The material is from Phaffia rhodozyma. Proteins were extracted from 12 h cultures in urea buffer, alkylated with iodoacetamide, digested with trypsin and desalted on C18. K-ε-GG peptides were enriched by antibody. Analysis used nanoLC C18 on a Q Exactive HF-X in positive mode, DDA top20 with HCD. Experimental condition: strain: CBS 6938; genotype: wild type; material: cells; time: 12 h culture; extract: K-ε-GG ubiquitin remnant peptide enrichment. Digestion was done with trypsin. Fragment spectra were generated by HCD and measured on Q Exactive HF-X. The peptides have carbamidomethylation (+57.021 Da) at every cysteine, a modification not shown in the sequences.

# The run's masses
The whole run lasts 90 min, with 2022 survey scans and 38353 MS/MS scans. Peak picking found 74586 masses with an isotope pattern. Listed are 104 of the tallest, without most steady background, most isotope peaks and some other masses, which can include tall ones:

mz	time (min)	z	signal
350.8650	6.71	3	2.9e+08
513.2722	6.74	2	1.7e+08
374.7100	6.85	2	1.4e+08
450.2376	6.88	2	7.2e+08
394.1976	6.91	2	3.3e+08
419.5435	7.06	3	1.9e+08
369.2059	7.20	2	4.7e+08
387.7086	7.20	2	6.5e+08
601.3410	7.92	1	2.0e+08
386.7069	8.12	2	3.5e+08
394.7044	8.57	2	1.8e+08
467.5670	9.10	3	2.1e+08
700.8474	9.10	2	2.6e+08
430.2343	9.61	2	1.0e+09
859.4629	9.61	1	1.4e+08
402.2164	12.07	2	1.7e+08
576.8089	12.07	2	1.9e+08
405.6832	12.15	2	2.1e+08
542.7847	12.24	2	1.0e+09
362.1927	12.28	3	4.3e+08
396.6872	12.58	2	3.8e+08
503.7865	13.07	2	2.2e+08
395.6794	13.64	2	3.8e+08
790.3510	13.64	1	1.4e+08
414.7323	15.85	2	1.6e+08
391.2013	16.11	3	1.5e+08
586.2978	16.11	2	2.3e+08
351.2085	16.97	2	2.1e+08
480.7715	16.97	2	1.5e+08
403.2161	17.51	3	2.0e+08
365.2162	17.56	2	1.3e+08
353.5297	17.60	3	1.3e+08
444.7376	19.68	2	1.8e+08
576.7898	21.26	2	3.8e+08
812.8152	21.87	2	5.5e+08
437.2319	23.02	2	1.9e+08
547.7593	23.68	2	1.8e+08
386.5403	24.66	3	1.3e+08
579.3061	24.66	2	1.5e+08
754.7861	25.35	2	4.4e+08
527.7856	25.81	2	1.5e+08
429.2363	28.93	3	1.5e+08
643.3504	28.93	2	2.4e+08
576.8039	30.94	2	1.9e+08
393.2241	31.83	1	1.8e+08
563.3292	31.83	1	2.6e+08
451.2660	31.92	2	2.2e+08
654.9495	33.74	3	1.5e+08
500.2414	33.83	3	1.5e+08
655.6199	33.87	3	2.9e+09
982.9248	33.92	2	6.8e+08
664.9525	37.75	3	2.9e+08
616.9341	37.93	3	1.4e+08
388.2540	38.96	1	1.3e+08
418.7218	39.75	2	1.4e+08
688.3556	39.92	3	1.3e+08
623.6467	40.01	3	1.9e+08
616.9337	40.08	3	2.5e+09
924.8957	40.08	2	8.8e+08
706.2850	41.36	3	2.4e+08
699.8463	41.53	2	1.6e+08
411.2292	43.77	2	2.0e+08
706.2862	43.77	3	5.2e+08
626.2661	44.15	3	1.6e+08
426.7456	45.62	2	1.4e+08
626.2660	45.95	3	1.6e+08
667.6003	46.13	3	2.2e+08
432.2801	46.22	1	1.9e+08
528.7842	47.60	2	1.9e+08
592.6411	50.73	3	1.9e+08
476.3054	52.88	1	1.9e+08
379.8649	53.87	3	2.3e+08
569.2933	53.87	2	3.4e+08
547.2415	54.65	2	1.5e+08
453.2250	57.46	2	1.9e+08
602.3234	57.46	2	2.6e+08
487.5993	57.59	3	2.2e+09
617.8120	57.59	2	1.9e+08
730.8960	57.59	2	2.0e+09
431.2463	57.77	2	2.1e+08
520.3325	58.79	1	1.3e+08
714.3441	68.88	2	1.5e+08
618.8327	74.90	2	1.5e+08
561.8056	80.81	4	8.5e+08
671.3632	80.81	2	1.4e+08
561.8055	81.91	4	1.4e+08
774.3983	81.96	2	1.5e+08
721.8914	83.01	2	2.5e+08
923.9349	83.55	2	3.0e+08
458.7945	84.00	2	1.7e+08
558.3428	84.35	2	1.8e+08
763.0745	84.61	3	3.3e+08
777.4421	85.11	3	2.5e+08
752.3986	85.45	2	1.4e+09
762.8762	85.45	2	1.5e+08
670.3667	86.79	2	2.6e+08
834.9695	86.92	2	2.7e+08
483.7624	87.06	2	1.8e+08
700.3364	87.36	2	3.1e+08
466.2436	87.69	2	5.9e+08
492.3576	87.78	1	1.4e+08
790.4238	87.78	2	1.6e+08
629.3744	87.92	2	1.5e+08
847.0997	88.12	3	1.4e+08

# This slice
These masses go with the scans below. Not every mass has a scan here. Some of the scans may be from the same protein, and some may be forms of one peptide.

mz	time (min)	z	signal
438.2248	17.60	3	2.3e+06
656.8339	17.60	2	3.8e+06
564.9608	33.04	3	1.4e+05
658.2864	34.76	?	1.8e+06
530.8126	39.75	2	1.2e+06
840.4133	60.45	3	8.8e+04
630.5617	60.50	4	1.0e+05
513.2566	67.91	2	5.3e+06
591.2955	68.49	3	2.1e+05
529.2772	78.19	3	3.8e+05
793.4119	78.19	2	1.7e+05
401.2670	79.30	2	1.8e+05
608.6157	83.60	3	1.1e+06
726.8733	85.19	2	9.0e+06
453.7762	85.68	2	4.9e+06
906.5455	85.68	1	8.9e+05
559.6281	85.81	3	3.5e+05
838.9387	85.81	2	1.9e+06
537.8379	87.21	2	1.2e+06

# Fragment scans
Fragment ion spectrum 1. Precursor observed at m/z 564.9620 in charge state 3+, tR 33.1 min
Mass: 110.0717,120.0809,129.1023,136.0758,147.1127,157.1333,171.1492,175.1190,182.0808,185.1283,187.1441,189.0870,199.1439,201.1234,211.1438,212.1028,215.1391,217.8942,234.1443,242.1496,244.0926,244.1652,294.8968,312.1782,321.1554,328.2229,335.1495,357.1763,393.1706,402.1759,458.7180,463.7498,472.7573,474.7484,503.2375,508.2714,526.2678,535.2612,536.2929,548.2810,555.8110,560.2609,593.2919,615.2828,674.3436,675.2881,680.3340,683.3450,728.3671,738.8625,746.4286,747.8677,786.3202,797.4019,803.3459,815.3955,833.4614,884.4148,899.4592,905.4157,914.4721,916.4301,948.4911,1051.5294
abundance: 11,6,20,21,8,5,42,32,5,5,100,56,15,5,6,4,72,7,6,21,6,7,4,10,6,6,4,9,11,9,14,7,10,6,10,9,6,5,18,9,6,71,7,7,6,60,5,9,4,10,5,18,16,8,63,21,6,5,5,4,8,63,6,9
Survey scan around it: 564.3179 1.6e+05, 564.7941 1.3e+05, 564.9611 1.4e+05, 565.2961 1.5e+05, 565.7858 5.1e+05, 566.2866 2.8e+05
Peptide call: VVESVQHVSLSSEHR
Confidence: 0.99
Other candidates: none close
Protein: Alpha-aminoadipate reductase (A0A0F7SEP1, Phaffia rhodozyma)
What each peak is: 110.0717 is H immonium, 171.1492 is a2, 175.1190 is y1, 199.1439 is b2, 312.1782 is y2, 526.2678 is y9^2, 615.2828 is y5, 674.3436 is y12-H2O^2, 683.3450 is y12^2, 728.3671 is y6, 738.8625 is y13-H2O^2, 747.8677 is y13^2, 797.4019 is y14^2, 815.3955 is y7, 914.4721 is y8, 1051.5294 is y9

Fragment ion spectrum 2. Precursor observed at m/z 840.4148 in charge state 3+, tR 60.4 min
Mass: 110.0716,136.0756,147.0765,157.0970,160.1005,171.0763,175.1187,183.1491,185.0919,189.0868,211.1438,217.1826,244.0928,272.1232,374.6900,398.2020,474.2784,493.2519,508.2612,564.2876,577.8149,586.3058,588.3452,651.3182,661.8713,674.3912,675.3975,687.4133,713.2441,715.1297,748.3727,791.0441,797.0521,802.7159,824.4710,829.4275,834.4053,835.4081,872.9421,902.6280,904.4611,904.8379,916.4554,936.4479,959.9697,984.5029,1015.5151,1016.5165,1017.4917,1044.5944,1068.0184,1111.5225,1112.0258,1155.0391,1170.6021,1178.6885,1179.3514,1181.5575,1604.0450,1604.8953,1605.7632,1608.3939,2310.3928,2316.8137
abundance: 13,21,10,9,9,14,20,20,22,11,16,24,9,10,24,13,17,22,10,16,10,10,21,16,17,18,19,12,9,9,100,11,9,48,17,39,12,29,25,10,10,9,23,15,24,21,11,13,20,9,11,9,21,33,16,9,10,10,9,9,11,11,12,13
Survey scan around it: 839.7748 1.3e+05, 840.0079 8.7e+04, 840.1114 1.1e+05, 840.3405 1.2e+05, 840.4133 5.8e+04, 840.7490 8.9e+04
Peptide call: LPSSTDSSSPFGSVSVCHVTSRPK
Confidence: 0.99
Other candidates: none close
Protein: Alpha-aminoadipate reductase (A0A0F7SEP1, Phaffia rhodozyma)
What each peak is: 110.0716 is H immonium, 183.1491 is a2, 211.1438 is b2, 272.1232 is internal-PSS, 588.3452 is y5, 687.4133 is y6, 802.7159 is y23^3, 824.4710 is y7, 829.4275 is y15^2, 834.4053 is precursor-H2O^3, 872.9421 is y16^2, 916.4554 is y17^2, 959.9697 is y18^2, 984.5029 is y8, 1017.4917 is y19^2, 1068.0184 is y20^2, 1111.5225 is y21^2, 1112.0258 is y21^2 M+1, 1155.0391 is y22^2, 1170.6021 is y10

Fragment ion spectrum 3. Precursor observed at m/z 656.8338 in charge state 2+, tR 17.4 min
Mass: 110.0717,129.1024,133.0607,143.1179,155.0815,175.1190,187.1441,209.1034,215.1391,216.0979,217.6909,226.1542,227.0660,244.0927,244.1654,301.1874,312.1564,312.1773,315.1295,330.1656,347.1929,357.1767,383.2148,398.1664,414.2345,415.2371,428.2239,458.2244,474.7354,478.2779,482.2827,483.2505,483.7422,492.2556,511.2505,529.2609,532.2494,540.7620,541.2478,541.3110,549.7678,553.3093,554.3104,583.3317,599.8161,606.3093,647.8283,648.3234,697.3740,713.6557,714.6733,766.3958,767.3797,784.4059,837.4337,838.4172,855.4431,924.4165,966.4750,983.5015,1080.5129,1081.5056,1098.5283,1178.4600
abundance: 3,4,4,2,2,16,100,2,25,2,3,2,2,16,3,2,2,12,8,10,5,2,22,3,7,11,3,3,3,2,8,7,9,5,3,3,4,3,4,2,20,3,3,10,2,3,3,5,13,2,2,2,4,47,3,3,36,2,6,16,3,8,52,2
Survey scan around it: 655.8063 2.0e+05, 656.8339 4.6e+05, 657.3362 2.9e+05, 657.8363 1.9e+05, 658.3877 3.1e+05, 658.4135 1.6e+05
Peptide call: TIDQASNTVAHR
Confidence: 0.99
Other candidates: none close
Protein: Alpha-aminoadipate reductase (A0A0F7SEP1, Phaffia rhodozyma)
What each peak is: 110.0717 is H immonium, 175.1190 is y1, 187.1441 is a2, 209.1034 is internal-AH, 215.1391 is b2, 216.0979 is internal-NT, 244.0927 is internal-DQ, 312.1564 is b3-H2O, 312.1773 is y2, 315.1295 is internal-DQA, 330.1656 is b3, 357.1767 is internal-IDQ, 383.2148 is y3, 428.2239 is y8^2, 458.2244 is b4, 482.2827 is y4, 483.2505 is y9-H2O^2, 483.7422 is y9-NH3^2, 492.2556 is y9^2, 511.2505 is b5-H2O, 529.2609 is b5, 540.7620 is y10-H2O^2, 549.7678 is y10^2, 583.3317 is y5, 606.3093 is y11^2, 647.8283 is precursor-H2O^2, 648.3234 is precursor-NH3^2, 697.3740 is y6, 766.3958 is y7-H2O, 767.3797 is y7-NH3, 784.4059 is y7, 837.4337 is y8-H2O, 838.4172 is y8-NH3, 855.4431 is y8, 966.4750 is y9-NH3, 983.5015 is y9, 1080.5129 is y10-H2O, 1081.5056 is y10-NH3, 1098.5283 is y10

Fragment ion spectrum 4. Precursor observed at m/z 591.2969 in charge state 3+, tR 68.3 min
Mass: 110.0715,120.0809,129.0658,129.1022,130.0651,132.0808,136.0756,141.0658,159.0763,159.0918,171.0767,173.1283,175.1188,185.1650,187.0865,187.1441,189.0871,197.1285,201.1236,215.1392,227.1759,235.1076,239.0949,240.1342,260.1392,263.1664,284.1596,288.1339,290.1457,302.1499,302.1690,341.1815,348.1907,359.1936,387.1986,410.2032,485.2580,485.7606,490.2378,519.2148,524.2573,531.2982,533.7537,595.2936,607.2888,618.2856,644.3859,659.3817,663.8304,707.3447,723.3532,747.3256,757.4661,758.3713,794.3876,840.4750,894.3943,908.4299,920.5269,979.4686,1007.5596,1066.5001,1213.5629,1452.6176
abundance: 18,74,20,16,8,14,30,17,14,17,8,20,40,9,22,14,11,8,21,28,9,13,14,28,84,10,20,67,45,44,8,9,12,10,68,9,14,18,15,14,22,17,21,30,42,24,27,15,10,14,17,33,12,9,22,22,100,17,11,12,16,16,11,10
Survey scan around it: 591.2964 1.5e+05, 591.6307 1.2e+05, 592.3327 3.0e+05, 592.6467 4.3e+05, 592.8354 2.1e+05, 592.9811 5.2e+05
Peptide call: GSITSIFSANAQAHPDR
Confidence: 0.99
Other candidates: none close
Protein: Alpha-aminoadipate reductase (A0A0F7SEP1, Phaffia rhodozyma)
What each peak is: 110.0715 is H immonium, 120.0809 is F immonium, 175.1188 is y1, 240.1342 is b3-H2O, 284.1596 is internal-SIT-H2O, 290.1457 is y2, 302.1690 is internal-SIT, 341.1815 is b4-H2O, 348.1907 is internal-SIF, 359.1936 is b4, 387.1986 is y3, 490.2378 is y9^2, 524.2573 is y4, 533.7537 is y10^2, 595.2936 is y5, 607.2888 is y11^2, 663.8304 is y12^2, 707.3447 is y13^2, 723.3532 is y6, 794.3876 is y7, 908.4299 is y8, 979.4686 is y9, 1066.5001 is y10, 1213.5629 is y11

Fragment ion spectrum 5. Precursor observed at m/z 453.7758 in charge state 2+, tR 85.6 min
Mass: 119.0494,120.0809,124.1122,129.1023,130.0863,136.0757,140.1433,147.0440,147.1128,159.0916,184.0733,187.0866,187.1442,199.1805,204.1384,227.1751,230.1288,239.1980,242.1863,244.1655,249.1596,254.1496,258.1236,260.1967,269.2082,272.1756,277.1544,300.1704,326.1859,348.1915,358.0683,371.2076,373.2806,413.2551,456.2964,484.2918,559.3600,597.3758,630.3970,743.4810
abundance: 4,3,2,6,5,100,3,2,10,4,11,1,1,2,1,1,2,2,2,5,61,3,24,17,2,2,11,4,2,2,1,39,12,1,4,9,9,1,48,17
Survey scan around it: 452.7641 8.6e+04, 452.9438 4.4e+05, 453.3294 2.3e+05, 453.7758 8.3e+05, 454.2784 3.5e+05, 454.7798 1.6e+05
Peptide call: YLAWLIK
Confidence: 0.99
Other candidates: none close
Protein: Alpha-aminoadipate reductase (A0A0F7SEP1, Phaffia rhodozyma)
What each peak is: 129.1023 is y1-H2O, 130.0863 is y1-NH3, 136.0757 is Y immonium, 147.1128 is y1, 159.0916 is W immonium, 199.1805 is internal-LI-CO, 227.1751 is internal-LI, 230.1288 is internal-AW-CO, 242.1863 is y2-H2O, 249.1596 is a2, 258.1236 is internal-AW, 260.1967 is y2, 272.1756 is internal-WL-CO, 277.1544 is b2, 300.1704 is internal-WL, 348.1915 is b3, 371.2076 is internal-LAW, 373.2806 is y3, 413.2551 is internal-WLI, 484.2918 is internal-LAWL, 559.3600 is y4, 630.3970 is y5, 743.4810 is y6

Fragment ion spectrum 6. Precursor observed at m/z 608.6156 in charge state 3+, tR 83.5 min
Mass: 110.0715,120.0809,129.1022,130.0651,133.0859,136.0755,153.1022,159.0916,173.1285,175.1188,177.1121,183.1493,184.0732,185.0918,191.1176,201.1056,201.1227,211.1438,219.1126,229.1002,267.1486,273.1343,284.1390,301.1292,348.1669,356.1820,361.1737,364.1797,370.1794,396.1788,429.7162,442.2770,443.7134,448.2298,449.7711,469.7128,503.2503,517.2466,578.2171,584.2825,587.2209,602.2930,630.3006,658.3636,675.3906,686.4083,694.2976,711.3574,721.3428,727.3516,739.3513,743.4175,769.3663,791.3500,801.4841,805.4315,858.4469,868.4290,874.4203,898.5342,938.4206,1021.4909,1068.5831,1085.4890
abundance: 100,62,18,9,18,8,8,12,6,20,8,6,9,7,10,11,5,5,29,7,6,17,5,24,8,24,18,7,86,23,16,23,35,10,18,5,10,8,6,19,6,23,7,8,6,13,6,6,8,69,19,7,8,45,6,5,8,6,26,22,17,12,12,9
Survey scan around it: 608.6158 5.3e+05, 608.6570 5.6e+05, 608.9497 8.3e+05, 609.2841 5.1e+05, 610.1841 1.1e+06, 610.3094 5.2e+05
Peptide call: HYSLTHFFPWM(ox)GER
Confidence: 0.99
Other candidates: none close
Protein: Alpha-aminoadipate reductase (A0A0F7SEP1, Phaffia rhodozyma)
What each peak is: 110.0715 is H immonium, 120.0809 is F immonium, 136.0755 is Y immonium, 159.0916 is W immonium, 173.1285 is internal-SL-CO, 175.1188 is y1, 201.1227 is internal-SL, 273.1343 is a2, 284.1390 is internal-PW, 301.1292 is b2, 361.1737 is b6-H2O^2, 364.1797 is y6-CH4SO^2, 370.1794 is b6^2, 396.1788 is y6^2, 443.7134 is b7^2, 469.7128 is y7^2, 517.2466 is b8^2, 584.2825 is b5-H2O, 602.2930 is b5, 630.3006 is y5-CH4SO, 694.2976 is y5, 711.3574 is a6, 721.3428 is b6-H2O, 727.3516 is y6-CH4SO, 739.3513 is b6, 791.3500 is y6, 874.4203 is y7-CH4SO, 938.4206 is y7, 1021.4909 is y8-CH4SO, 1085.4890 is y8

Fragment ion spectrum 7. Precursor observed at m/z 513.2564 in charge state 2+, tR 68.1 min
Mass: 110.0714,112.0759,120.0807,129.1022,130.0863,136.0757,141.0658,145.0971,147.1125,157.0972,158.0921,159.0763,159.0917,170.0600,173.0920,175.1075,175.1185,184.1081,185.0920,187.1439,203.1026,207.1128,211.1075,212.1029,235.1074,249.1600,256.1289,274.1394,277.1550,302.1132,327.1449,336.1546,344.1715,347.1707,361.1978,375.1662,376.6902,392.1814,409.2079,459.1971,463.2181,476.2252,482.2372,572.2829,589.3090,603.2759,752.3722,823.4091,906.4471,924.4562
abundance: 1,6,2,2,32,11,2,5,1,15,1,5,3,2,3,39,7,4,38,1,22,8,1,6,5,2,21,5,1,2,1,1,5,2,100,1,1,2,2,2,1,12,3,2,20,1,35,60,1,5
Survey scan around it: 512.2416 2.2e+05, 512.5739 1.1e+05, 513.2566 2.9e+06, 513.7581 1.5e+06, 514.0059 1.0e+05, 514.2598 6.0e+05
Peptide call: TTAYLDWR
Confidence: 0.99
Other candidates: none close
Protein: Alpha-aminoadipate reductase (A0A0F7SEP1, Phaffia rhodozyma)
What each peak is: 136.0757 is Y immonium, 145.0971 is internal-TA-CO, 158.0921 is y1-NH3, 159.0917 is W immonium, 173.0920 is internal-TA, 175.1075 is a2, 175.1185 is y1, 185.0920 is b2-H2O, 203.1026 is b2, 207.1128 is internal-AY-CO, 235.1074 is internal-AY, 249.1600 is internal-YL-CO, 256.1289 is b3-H2O, 274.1394 is b3, 277.1550 is internal-YL, 302.1132 is internal-DW, 336.1546 is internal-TAY, 344.1715 is y2-NH3, 361.1978 is y2, 376.6902 is y5^2, 392.1814 is internal-YLD, 459.1971 is y3-NH3, 463.2181 is internal-AYLD, 476.2252 is y3, 572.2829 is y4-NH3, 589.3090 is y4, 752.3722 is y5, 823.4091 is y6, 906.4471 is y7-H2O, 924.4562 is y7

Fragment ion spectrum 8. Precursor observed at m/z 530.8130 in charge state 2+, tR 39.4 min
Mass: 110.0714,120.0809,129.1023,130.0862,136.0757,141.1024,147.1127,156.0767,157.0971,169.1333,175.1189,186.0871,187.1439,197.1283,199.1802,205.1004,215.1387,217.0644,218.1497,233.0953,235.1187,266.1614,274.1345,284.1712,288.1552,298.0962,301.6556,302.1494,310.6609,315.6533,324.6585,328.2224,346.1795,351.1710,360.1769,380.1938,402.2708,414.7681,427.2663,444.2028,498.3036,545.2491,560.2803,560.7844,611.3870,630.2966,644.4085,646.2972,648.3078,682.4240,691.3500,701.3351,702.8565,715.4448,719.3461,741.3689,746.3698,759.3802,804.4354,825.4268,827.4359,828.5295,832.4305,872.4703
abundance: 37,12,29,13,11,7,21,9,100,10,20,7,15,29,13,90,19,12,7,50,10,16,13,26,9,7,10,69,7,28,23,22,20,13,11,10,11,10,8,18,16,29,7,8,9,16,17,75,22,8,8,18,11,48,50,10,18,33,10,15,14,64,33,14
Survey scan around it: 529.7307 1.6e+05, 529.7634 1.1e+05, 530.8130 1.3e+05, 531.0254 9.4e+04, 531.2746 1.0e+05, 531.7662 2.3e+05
Peptide call: TMLAK(gg)ALAK
Confidence: 0.99
Other candidates: none close
Protein: Aaa-domain-containing protein (A0A0F7SQ08, Phaffia rhodozyma)
What each peak is: 129.1023 is y1-H2O, 130.0862 is y1-NH3, 147.1127 is y1, 205.1004 is a2, 218.1497 is y2, 233.0953 is b2, 346.1795 is b3, 402.2708 is y4, 414.7681 is y7^2, 427.2663 is internal-LAK(gg), 498.3036 is internal-LAK(gg)A, 644.4085 is y5, 715.4448 is y6, 828.5295 is y7

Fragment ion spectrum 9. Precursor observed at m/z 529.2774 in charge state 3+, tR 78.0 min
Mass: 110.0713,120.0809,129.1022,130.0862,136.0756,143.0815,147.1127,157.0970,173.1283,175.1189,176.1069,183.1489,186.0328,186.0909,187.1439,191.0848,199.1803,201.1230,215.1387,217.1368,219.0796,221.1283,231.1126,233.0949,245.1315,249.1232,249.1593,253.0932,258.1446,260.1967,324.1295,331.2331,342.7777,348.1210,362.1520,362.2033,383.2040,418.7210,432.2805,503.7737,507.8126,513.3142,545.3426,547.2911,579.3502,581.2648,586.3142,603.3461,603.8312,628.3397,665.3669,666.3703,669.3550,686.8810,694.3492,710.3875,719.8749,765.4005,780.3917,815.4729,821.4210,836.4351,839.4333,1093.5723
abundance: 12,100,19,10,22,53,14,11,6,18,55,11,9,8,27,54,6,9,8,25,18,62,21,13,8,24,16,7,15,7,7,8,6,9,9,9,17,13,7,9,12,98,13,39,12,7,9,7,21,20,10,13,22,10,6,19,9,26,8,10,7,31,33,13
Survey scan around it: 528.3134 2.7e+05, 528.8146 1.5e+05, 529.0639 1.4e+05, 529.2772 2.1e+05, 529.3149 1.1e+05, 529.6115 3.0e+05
Peptide call: FTMLSGIAHDPIQR
Confidence: 0.99
Other candidates: none close
Protein: Alpha-aminoadipate reductase (A0A0F7SEP1, Phaffia rhodozyma)
What each peak is: 110.0713 is H immonium, 120.0809 is F immonium, 173.1283 is internal-LS-CO, 175.1189 is y1, 201.1230 is internal-LS, 217.1368 is internal-ML-CO, 221.1283 is a2, 231.1126 is b2-H2O, 233.0949 is internal-TM, 245.1315 is internal-ML, 249.1232 is b2, 253.0932 is internal-HD, 258.1446 is internal-LSG, 324.1295 is internal-AHD, 362.1520 is b3-H2O, 383.2040 is y6^2, 418.7210 is y7^2, 503.7737 is y9^2, 513.3142 is y4, 547.2911 is y10^2, 603.8312 is y11^2, 628.3397 is y5, 669.3550 is y12^2, 719.8749 is y13^2, 765.4005 is y6, 821.4210 is b8, 836.4351 is y7, 1093.5723 is y10
Probably co-isolated: SMEMFTALK, charge 2, m/z 529.26; its peaks: 147.1127 is y1, 219.0796 is b2, 260.1967 is y2, 331.2331 is y3, 348.1210 is b3, 432.2805 is y4, 579.3502 is y5, 710.3875 is y6, 839.4333 is y7

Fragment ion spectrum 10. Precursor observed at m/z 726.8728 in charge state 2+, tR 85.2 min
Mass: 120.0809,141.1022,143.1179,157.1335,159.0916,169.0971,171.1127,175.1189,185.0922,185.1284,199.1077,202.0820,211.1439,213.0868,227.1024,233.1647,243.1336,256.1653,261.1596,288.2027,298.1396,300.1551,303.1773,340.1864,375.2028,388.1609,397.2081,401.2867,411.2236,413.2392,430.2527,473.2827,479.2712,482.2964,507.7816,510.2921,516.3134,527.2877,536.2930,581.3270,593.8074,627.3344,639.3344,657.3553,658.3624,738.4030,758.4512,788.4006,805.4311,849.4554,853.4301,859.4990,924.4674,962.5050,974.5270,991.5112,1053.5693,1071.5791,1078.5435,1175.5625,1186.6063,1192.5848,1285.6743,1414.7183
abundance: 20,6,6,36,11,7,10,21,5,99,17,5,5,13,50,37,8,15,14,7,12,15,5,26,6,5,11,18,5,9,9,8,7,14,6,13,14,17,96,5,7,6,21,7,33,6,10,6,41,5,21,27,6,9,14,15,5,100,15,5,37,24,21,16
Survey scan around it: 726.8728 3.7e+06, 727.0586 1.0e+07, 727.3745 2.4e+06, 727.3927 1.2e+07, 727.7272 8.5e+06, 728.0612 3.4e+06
Peptide call: FINSWFGQGIQR
Confidence: 0.99
Other candidates: none close
Protein: Alpha-aminoadipate reductase (A0A0F7SEP1, Phaffia rhodozyma)
What each peak is: 120.0809 is F immonium, 159.0916 is W immonium, 175.1189 is y1, 233.1647 is a2, 261.1596 is b2, 303.1773 is y2, 375.2028 is b3, 388.1609 is internal-NSW, 473.2827 is y4, 658.3624 is y6, 788.4006 is y7-NH3, 805.4311 is y7, 991.5112 is y8, 1078.5435 is y9, 1175.5625 is y10-NH3, 1192.5848 is y10

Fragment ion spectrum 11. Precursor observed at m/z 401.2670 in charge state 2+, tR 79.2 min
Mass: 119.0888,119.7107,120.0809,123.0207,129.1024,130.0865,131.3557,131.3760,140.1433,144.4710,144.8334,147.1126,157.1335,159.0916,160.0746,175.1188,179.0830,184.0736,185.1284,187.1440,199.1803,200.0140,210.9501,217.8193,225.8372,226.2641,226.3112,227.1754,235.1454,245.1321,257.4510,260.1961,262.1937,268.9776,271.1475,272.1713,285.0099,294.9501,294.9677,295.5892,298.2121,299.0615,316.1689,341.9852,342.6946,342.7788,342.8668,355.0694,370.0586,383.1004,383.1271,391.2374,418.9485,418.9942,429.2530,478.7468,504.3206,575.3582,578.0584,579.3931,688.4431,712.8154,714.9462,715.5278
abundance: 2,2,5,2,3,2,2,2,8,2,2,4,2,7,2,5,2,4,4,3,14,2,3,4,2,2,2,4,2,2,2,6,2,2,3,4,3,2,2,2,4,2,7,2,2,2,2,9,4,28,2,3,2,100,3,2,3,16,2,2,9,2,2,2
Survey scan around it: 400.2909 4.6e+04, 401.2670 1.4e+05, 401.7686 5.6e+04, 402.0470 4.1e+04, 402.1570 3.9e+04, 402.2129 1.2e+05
Peptide call: ILALMLK
Confidence: 0.95
Other candidates: none close
Protein: Aaa-domain-containing protein (A0A0F7SQ08, Phaffia rhodozyma)
What each peak is: 129.1024 is y1-H2O, 130.0865 is y1-NH3, 147.1126 is y1, 199.1803 is a2, 227.1754 is b2, 260.1961 is y2, 298.2121 is b3, 391.2374 is y3, 504.3206 is y4, 575.3582 is y5, 688.4431 is y6

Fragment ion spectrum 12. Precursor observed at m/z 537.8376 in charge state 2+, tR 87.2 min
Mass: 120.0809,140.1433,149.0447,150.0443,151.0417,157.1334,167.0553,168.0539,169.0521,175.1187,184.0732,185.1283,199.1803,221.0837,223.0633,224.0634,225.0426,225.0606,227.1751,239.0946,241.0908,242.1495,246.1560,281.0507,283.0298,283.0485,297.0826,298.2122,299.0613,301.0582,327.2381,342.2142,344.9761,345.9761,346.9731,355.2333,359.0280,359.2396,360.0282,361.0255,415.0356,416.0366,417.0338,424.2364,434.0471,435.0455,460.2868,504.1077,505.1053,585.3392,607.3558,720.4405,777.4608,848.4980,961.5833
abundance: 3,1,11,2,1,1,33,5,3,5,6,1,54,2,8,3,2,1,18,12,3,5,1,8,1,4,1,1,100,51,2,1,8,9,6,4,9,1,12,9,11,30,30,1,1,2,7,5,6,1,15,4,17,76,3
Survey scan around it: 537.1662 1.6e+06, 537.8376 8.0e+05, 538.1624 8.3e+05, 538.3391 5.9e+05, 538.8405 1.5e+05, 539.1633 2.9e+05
Peptide call: LIAGLFTLAR
Confidence: 0.99
Other candidates: none close
Protein: Aaa-domain-containing protein (A0A0F7SQ08, Phaffia rhodozyma)
What each peak is: 120.0809 is F immonium, 175.1187 is y1, 199.1803 is a2, 227.1751 is b2, 242.1495 is internal-IAG, 246.1560 is y2, 298.2122 is b3, 327.2381 is a4, 342.2142 is y3-NH3, 355.2333 is b4, 359.2396 is y3, 460.2868 is y4, 607.3558 is y5, 720.4405 is y6, 777.4608 is y7, 848.4980 is y8, 961.5833 is y9

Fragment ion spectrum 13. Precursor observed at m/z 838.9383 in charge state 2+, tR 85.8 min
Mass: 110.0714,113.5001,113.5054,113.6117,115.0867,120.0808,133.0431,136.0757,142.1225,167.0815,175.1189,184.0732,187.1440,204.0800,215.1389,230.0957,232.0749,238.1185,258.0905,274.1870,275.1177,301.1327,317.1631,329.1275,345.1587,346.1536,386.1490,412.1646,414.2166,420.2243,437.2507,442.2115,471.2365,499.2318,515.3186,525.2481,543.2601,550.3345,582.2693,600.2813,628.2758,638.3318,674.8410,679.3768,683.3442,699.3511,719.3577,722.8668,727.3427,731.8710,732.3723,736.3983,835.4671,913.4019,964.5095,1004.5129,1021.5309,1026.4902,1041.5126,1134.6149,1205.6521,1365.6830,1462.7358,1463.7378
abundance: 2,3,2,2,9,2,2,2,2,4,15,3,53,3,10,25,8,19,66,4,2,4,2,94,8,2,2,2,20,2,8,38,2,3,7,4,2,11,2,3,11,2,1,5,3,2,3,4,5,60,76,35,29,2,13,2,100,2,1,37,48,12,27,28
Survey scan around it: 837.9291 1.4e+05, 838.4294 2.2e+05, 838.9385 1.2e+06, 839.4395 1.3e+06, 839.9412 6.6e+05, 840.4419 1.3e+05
Peptide call: TIPCAIGEVGELYVR
Confidence: 0.99
Other candidates: none close
Protein: Alpha-aminoadipate reductase (A0A0F7SEP1, Phaffia rhodozyma)
What each peak is: 133.0431 is C(cam) immonium, 136.0757 is Y immonium, 175.1189 is y1, 187.1440 is a2, 204.0800 is internal-CA-CO, 215.1389 is b2, 230.0957 is internal-PC-CO, 232.0749 is internal-CA, 258.0905 is internal-PC, 274.1870 is y2, 329.1275 is internal-PCA, 345.1587 is internal-CAI, 420.2243 is y3-NH3, 437.2507 is y3, 442.2115 is internal-IPCA, 499.2318 is internal-PCAIG, 525.2481 is b5-H2O, 543.2601 is b5, 550.3345 is y4, 628.2758 is internal-PCAIGE, 638.3318 is b6-H2O, 679.3768 is y5, 683.3442 is y12^2, 722.8668 is y13-H2O^2, 731.8710 is y13^2, 732.3723 is y13^2 M+1, 736.3983 is y6, 835.4671 is y7, 964.5095 is y8, 1004.5129 is y9-NH3, 1021.5309 is y9, 1134.6149 is y10, 1205.6521 is y11, 1365.6830 is y12, 1462.7358 is y13, 1463.7378 is y13 M+1

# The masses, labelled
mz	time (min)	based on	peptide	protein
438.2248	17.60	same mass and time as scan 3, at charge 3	TIDQASNTVAHR	Alpha-aminoadipate reductase (A0A0F7SEP1)
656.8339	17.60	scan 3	TIDQASNTVAHR	Alpha-aminoadipate reductase (A0A0F7SEP1)
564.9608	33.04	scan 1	VVESVQHVSLSSEHR	Alpha-aminoadipate reductase (A0A0F7SEP1)
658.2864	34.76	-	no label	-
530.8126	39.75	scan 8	TMLAK(gg)ALAK	Aaa-domain-containing protein (A0A0F7SQ08)
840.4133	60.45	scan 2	LPSSTDSSSPFGSVSVCHVTSRPK	Alpha-aminoadipate reductase (A0A0F7SEP1)
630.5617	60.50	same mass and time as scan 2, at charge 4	LPSSTDSSSPFGSVSVCHVTSRPK	Alpha-aminoadipate reductase (A0A0F7SEP1)
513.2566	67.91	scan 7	TTAYLDWR	Alpha-aminoadipate reductase (A0A0F7SEP1)
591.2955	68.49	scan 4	GSITSIFSANAQAHPDR	Alpha-aminoadipate reductase (A0A0F7SEP1)
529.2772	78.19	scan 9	FTMLSGIAHDPIQR	Alpha-aminoadipate reductase (A0A0F7SEP1)
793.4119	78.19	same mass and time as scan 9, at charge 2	FTMLSGIAHDPIQR	Alpha-aminoadipate reductase (A0A0F7SEP1)
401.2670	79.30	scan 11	ILALMLK	Aaa-domain-containing protein (A0A0F7SQ08)
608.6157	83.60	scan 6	HYSLTHFFPWM(ox)GER	Alpha-aminoadipate reductase (A0A0F7SEP1)
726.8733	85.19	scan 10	FINSWFGQGIQR	Alpha-aminoadipate reductase (A0A0F7SEP1)
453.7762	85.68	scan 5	YLAWLIK	Alpha-aminoadipate reductase (A0A0F7SEP1)
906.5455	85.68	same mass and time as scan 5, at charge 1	YLAWLIK	Alpha-aminoadipate reductase (A0A0F7SEP1)
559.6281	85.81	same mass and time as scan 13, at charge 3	TIPCAIGEVGELYVR	Alpha-aminoadipate reductase (A0A0F7SEP1)
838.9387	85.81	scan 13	TIPCAIGEVGELYVR	Alpha-aminoadipate reductase (A0A0F7SEP1)
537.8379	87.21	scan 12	LIAGLFTLAR	Aaa-domain-containing protein (A0A0F7SQ08)

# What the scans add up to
- Scans 1, 2, 3, 4, 5, 6, 7, 9, 10 and 13: 10 peptides of Alpha-aminoadipate reductase (A0A0F7SEP1, Phaffia rhodozyma). These scans cover residues 38-52, 259-275, 303-314, 468-481, 490-503, 644-658, 676-687, 1288-1311, 1330-1337 and 1400-1406 of its 1438 residues.
- Scans 8, 11 and 12: 3 peptides of Aaa-domain-containing protein (A0A0F7SQ08, Phaffia rhodozyma). These scans cover residues 142-150, 175-184 and 270-276 of its 356 residues.